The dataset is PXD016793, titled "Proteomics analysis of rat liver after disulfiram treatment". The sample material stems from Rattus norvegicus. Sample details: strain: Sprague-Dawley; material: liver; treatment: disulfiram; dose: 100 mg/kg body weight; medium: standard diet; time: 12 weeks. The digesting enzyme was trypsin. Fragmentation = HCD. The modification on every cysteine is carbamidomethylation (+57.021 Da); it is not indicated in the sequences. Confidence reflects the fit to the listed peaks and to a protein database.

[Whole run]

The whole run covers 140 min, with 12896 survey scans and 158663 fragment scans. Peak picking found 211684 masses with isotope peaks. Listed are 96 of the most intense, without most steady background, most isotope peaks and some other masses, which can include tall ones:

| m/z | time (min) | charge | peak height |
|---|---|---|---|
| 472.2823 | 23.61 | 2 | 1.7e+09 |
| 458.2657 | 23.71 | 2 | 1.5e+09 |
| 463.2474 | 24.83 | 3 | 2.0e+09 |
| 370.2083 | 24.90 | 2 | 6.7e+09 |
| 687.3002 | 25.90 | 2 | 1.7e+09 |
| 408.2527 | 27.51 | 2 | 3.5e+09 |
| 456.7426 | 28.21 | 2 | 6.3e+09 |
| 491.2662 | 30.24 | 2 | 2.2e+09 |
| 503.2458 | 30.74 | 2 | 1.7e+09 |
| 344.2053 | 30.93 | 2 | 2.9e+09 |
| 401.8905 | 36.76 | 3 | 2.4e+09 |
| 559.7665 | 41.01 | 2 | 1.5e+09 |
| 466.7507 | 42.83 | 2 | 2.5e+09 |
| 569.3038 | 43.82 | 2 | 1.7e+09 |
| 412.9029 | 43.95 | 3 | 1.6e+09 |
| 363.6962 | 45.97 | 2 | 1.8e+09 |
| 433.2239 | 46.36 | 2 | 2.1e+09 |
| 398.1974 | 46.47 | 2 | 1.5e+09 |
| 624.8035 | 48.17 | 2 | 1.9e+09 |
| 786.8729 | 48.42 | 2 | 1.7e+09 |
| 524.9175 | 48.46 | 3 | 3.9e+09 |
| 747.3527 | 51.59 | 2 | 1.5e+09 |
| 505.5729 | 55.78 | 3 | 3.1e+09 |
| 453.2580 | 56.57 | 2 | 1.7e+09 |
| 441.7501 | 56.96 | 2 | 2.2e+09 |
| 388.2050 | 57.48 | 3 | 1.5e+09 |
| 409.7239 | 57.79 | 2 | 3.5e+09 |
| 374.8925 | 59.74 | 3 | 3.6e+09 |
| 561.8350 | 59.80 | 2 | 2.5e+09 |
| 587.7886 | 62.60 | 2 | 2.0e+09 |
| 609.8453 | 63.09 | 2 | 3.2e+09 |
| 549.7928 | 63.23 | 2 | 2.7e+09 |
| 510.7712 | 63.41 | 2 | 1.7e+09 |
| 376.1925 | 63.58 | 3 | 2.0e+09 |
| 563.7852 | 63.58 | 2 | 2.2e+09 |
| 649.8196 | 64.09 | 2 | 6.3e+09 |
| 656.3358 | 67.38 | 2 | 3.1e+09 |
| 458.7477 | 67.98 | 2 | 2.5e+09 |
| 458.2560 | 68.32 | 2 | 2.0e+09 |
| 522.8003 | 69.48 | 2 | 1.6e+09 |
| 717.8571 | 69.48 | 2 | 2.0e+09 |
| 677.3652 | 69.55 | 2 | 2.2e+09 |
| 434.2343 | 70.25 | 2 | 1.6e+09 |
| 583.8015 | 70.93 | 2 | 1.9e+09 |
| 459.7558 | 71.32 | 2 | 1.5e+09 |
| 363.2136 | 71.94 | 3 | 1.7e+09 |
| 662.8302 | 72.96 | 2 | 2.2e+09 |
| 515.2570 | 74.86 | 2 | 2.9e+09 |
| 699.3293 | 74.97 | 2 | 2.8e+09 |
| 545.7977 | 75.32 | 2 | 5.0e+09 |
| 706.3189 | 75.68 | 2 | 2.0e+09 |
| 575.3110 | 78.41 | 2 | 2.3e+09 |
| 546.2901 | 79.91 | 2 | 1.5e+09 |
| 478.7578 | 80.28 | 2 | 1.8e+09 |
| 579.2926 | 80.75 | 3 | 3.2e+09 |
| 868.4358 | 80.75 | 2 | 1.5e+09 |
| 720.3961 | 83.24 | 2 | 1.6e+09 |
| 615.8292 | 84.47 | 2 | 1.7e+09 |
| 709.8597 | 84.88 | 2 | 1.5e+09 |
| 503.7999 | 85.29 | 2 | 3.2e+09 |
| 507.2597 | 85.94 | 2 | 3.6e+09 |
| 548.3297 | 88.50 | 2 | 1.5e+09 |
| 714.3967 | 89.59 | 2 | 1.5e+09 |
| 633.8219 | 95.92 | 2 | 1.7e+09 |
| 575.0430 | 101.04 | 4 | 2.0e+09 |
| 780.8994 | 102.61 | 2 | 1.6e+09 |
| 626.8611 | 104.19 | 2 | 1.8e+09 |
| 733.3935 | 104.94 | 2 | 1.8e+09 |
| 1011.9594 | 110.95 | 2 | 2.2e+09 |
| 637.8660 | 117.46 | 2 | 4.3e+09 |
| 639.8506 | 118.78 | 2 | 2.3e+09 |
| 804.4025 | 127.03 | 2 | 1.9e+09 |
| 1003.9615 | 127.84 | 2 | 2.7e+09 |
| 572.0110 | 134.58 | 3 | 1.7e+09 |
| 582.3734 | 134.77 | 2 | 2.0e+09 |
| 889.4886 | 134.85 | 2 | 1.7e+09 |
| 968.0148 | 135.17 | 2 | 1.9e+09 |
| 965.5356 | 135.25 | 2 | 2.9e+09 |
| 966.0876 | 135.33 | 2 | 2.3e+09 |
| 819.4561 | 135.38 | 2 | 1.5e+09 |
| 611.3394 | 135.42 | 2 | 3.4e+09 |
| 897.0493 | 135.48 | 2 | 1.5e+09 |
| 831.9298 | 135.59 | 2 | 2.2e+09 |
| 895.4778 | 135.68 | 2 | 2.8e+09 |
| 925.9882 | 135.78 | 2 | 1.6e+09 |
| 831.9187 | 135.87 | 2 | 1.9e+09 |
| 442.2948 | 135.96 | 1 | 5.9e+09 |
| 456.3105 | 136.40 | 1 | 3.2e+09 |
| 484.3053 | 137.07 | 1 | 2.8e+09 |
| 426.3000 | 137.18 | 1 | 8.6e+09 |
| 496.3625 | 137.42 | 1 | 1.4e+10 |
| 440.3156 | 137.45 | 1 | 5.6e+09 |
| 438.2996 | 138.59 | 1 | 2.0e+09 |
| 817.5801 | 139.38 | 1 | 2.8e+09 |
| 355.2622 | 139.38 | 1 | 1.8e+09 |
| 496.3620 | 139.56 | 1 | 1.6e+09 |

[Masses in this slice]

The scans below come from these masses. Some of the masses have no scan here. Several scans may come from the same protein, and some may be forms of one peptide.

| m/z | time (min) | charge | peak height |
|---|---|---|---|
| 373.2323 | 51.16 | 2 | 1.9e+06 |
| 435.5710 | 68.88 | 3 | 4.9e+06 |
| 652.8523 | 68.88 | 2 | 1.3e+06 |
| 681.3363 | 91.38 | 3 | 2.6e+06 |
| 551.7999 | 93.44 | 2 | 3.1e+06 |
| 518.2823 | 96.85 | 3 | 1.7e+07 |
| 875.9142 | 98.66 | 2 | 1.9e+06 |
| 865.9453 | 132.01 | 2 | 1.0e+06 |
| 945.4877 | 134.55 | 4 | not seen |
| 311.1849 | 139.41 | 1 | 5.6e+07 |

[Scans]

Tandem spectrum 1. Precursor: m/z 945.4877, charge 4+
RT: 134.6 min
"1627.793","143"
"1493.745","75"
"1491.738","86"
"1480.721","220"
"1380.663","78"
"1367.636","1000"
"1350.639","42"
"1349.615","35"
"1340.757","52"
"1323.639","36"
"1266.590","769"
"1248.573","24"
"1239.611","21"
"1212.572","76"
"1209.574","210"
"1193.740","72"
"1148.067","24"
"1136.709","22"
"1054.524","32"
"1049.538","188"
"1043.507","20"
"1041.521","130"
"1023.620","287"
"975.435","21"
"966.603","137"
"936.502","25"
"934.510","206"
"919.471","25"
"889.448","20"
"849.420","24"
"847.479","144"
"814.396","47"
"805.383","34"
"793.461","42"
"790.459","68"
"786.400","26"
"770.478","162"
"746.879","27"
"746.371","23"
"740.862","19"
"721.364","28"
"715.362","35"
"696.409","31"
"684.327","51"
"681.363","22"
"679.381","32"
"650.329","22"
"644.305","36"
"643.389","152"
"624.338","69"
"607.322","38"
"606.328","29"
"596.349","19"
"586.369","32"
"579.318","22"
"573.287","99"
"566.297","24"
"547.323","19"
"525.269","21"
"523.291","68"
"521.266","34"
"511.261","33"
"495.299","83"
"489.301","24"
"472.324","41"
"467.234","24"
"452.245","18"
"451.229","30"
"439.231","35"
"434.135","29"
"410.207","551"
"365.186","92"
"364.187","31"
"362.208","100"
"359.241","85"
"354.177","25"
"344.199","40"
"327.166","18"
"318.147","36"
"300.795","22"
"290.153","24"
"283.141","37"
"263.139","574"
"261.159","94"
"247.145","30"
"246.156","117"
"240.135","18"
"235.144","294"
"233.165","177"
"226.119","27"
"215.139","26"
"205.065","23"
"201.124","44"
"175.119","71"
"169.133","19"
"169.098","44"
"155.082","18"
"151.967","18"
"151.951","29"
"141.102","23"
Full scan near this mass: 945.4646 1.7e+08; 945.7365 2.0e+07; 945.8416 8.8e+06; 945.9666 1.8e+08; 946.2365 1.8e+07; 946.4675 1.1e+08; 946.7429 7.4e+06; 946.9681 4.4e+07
Assignment: no reliable match
A peptide near this m/z would explain some peaks: YVFITGCDSGFGNLLAR (2+), giving y1 at 175.12 | y2 at 246.16 | b2 at 263.14 | y3 at 359.24 | b3 at 410.21 | y4 at 472.32 | b4 at 523.29 | y5 at 586.37 | b5 at 624.34 | y6 at 643.39 | b6 at 681.36 | y7 at 790.46 | y8 at 847.48 | y9 at 934.51 | y10 at 1049.54 | y11 at 1209.57 | y12 at 1266.59 | y13 at 1367.64 | y14 at 1480.72 | y15 at 1627.79

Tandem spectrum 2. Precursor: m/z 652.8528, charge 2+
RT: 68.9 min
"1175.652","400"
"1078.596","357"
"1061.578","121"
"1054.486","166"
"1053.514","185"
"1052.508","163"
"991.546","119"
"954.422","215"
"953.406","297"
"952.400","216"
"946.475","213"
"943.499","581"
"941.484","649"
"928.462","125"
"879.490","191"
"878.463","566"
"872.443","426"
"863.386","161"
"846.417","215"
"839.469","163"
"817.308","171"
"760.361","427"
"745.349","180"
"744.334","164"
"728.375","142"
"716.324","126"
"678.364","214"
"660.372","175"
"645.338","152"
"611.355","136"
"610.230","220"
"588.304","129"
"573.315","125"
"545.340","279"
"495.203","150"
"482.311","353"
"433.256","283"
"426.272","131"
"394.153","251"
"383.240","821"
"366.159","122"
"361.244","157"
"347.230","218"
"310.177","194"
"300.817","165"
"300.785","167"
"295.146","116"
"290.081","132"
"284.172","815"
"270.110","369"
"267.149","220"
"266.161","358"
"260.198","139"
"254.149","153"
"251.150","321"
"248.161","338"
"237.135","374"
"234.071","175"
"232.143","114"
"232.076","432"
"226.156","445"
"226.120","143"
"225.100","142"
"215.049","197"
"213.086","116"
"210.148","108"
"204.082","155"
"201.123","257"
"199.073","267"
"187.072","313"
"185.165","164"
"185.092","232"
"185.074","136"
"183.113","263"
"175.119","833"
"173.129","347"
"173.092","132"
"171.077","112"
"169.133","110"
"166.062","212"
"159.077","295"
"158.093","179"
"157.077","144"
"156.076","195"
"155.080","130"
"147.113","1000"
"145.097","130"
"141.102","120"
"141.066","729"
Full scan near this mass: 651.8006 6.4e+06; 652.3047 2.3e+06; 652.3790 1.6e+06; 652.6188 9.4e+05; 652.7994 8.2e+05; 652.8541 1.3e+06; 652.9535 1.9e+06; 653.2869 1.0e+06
Assignment: YLRPDDVSLAR 90%
Protein: Importin 4 (Predicted), isoform CRA_b (Ipo4, A6KH24)
Interpreted peaks: y1-NH3 at 158.09 | y1 at 175.12 | b3 at 433.26 | y5 at 545.34 | b5 at 645.34 | y6 at 660.37 | b6 at 760.36 | y8 at 872.44 | b8-H2O at 928.46 | b8 at 946.48
Probably mixed in: KPSISITTESLK (2+), giving y1 at 147.11 | b2 at 226.16 | y2 at 260.20 | y3 at 347.23 | b4 at 426.27 | y6 at 678.36 | y10 at 1078.60 | y11 at 1175.65

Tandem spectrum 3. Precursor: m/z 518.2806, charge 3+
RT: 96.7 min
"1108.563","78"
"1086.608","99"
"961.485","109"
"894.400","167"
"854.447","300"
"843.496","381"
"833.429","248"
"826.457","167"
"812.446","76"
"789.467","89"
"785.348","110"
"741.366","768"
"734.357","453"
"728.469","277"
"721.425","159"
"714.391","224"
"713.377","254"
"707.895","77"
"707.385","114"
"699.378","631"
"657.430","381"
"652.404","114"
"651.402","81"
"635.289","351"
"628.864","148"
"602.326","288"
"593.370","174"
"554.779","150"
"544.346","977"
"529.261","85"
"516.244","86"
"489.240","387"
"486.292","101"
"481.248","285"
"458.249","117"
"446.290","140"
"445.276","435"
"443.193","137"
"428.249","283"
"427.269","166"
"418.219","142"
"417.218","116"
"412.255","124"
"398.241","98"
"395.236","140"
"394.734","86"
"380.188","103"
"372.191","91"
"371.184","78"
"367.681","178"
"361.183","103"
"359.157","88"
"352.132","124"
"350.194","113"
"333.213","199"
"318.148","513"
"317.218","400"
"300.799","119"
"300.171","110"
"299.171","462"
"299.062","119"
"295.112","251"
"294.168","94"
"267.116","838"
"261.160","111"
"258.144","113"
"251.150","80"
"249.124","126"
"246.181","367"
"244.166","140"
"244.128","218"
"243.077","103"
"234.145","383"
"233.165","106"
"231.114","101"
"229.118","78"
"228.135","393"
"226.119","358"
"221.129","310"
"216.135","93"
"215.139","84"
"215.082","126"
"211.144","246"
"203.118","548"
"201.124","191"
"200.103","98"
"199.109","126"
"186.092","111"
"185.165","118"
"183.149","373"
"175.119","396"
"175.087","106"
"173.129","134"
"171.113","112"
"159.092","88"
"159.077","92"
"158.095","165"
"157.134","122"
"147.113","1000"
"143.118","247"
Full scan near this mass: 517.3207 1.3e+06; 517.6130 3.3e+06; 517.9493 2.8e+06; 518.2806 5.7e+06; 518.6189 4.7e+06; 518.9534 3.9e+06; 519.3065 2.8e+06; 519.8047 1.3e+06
Assignment: GGFRPPELPLQADR 99%
Protein: Polyprenol dehydrogenase (Dhrsx, A0A8J8YGQ6)
Interpreted peaks: y1-NH3 at 158.10 | y1 at 175.12 | b5^2 at 258.14 | y6^2 at 350.19 | y3 at 361.18 | b7^2 at 371.18 | b4 at 418.22 | y4 at 489.24 | y5 at 602.33 | y6 at 699.38 | a7 at 713.38 | b7 at 741.37 | a8 at 826.46 | b8 at 854.45
Probably mixed in: M(+15.99)FGIDKDAIVQAVK (3+), giving y1 at 147.11 | y2 at 246.18 | b2 at 295.11 | y3 at 317.22 | b3 at 352.13 | y4 at 445.28 | y5 at 544.35 | y6 at 657.43 | y7 at 728.47 | y8 at 843.50 | b8 at 894.40 | y10 at 1086.61

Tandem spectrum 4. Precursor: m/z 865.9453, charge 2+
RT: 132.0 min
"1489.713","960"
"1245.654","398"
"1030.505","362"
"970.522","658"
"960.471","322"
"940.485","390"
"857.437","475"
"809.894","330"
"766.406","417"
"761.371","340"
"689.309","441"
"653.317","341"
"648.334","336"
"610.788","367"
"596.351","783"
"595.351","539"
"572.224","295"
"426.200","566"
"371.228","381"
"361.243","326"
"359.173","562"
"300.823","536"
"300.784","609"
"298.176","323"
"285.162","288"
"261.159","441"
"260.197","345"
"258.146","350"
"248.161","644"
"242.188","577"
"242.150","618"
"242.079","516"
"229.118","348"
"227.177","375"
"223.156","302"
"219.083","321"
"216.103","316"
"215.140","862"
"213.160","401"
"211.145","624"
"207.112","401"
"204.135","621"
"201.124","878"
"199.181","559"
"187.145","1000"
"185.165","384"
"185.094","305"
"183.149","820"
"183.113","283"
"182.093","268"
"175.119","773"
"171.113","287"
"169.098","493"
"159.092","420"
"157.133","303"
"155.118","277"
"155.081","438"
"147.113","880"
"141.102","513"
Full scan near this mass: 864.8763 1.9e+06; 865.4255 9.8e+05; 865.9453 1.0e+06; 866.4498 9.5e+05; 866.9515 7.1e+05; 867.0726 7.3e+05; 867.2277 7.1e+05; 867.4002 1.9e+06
Assignment: unidentified

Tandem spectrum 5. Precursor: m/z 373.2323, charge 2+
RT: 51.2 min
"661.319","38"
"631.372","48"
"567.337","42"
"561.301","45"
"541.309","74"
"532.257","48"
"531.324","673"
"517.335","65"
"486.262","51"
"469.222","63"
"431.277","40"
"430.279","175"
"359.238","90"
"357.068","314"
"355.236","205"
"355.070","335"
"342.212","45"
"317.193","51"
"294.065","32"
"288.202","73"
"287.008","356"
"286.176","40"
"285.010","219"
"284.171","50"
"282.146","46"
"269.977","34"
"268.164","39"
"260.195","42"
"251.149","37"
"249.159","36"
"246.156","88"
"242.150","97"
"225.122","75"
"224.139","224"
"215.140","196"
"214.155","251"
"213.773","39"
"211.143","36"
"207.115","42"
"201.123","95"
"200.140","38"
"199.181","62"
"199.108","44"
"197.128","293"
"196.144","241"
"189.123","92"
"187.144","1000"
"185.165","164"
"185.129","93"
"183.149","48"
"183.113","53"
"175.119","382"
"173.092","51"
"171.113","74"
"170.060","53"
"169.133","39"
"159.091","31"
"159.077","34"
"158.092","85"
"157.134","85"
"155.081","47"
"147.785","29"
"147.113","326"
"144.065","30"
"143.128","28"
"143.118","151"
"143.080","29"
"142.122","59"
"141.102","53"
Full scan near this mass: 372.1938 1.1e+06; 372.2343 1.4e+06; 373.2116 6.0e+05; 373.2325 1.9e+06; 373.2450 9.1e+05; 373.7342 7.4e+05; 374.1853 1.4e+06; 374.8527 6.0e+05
Assignment: TLTALAR 95%
Protein: Importin 4 (Predicted), isoform CRA_b (Ipo4, A6KH24)
Interpreted peaks: y1-NH3 at 158.09 | y1 at 175.12 | a2 at 187.14 | b2-H2O at 197.13 | b2 at 215.14 | y2 at 246.16 | int LTA-H2O at 268.16 | int LTA at 286.18 | y3-NH3 at 342.21 | y3 at 359.24 | y4 at 430.28 | y5 at 531.32

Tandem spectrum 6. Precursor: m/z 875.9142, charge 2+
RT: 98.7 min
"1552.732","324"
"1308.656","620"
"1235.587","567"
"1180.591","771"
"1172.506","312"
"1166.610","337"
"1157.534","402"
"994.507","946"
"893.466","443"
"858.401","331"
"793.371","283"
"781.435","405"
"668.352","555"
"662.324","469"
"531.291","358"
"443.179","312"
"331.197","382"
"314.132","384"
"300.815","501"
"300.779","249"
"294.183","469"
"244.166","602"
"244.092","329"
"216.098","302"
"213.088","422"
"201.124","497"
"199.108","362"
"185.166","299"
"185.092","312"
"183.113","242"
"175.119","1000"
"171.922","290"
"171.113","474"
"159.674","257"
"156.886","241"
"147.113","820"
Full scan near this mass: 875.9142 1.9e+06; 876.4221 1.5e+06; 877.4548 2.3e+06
Assignment: TPDEGAWTSVYAAASPK 99%
Protein: Polyprenol dehydrogenase (Dhrsx, A0A8J8YGQ6)
Interpreted peaks: y1 at 147.11 | a2 at 171.11 | int SP at 185.09 | b2 at 199.11 | int PD at 213.09 | y2 at 244.17 | b3 at 314.13 | y3 at 331.20 | b4 at 443.18 | y9 at 893.47 | y10 at 994.51 | y11 at 1180.59 | y13 at 1308.66 | y15 at 1552.73

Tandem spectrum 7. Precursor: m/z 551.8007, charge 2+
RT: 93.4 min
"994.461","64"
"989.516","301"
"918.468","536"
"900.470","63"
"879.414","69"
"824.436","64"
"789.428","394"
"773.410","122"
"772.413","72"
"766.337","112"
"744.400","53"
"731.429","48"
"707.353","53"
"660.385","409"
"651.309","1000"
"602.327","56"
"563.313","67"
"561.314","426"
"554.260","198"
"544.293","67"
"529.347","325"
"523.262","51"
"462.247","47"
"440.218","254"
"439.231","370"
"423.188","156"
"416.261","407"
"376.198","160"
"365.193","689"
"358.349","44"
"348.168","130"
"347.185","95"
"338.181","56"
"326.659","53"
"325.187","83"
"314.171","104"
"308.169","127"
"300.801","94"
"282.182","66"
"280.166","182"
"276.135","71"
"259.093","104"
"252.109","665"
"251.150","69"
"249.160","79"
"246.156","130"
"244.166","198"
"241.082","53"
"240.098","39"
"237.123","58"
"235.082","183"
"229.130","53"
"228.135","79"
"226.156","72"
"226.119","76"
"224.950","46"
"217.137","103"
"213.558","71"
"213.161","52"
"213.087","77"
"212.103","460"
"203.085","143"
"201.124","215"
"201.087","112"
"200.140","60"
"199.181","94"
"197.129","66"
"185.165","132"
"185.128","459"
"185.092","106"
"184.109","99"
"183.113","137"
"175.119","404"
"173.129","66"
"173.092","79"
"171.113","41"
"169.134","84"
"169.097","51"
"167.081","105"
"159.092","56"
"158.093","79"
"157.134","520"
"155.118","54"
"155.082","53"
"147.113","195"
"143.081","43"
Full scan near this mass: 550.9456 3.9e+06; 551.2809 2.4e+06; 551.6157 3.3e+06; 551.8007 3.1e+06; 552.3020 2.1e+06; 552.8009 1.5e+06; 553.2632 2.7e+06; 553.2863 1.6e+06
Assignment: LAEEMLGLAR 99%
Protein: Vesicle transport protein USE1 (Use1, A0A8I6A1D9)
Interpreted peaks: a2 at 157.13 | y1-NH3 at 158.09 | y1 at 175.12 | b2 at 185.13 | y2-NH3 at 229.13 | y2 at 246.16 | b3 at 314.17 | y4 at 416.26 | y5 at 529.35 | y6 at 660.39 | y7 at 789.43 | y8 at 918.47 | y9 at 989.52
Probably mixed in: NHLPVPNLDPDTYR (3+), giving b2 at 252.11 | y2 at 338.18 | b3 at 365.19 | y3 at 439.23 | b4 at 462.25 | y4 at 554.26 | b5 at 561.31 | y5 at 651.31 | y6 at 766.34 | b7 at 772.41 | y7 at 879.41

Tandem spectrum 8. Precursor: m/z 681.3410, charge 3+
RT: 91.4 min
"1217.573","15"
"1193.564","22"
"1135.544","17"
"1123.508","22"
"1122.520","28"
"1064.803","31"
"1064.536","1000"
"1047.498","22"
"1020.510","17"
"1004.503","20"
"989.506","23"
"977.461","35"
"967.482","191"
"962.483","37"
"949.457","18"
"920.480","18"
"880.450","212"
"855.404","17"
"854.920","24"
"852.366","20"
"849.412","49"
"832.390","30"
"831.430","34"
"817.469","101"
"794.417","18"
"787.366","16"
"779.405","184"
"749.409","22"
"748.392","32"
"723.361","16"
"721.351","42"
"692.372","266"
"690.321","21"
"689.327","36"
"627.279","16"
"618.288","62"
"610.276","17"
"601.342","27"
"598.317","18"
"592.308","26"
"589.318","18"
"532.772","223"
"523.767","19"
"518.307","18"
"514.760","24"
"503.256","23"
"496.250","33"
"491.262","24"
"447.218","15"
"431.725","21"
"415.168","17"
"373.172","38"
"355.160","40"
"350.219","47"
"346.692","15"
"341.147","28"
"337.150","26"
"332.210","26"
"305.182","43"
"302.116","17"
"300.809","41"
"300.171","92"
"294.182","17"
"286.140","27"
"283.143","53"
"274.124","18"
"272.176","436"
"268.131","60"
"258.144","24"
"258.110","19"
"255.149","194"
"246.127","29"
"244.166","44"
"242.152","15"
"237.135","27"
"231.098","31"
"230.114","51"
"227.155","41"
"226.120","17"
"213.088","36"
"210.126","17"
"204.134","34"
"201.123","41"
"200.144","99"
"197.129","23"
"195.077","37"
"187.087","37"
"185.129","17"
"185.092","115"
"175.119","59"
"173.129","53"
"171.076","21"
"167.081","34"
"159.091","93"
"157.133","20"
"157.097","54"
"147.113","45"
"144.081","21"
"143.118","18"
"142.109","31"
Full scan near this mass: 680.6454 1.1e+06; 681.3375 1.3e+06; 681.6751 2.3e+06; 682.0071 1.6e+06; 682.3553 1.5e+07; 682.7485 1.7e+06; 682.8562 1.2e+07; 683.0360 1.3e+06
Assignment: HVLPATETACLQETWTGK 90%
Protein: Canopy 4 homolog (Zebrafish) (Cnpy4, B1WC84)
Interpreted peaks: y1 at 147.11 | immonium W at 159.09 | y2 at 204.13 | b2 at 237.14 | y3 at 305.18 | b3-H2O at 332.21 | b3 at 350.22 | y4 at 491.26 | b5 at 518.31 | y5 at 592.31 | b6-H2O at 601.34 | y6 at 721.35 | b7 at 748.39 | b8-H2O at 831.43 | y7-NH3 at 832.39 | y7 at 849.41 | b9 at 920.48 | y8 at 962.48 | y9 at 1122.52 | y10 at 1193.56

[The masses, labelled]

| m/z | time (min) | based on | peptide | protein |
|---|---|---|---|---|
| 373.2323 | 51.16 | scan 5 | TLTALAR | Ipo4 |
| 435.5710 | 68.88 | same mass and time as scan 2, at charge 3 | YLRPDDVSLAR | Ipo4 |
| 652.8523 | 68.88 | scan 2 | YLRPDDVSLAR | Ipo4 |
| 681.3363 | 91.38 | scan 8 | HVLPATETACLQETWTGK | Cnpy4 |
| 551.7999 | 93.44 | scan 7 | LAEEMLGLAR | Use1 |
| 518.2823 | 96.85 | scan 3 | GGFRPPELPLQADR | Dhrsx |
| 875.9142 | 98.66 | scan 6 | TPDEGAWTSVYAAASPK | Dhrsx |
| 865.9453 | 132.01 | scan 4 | unknown | - |
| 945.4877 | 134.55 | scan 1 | unknown | - |
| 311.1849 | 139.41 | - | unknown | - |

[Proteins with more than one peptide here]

- Scans 2 and 5: 2 peptides of Importin 4 (Predicted), isoform CRA_b (Ipo4, A6KH24). These scans cover residues 183-200 of its 1081 residues.
- Scans 3 and 6: 2 peptides of Polyprenol dehydrogenase (Dhrsx, A0A8J8YGQ6). These scans cover residues 29-42 and 268-284 of its 331 residues.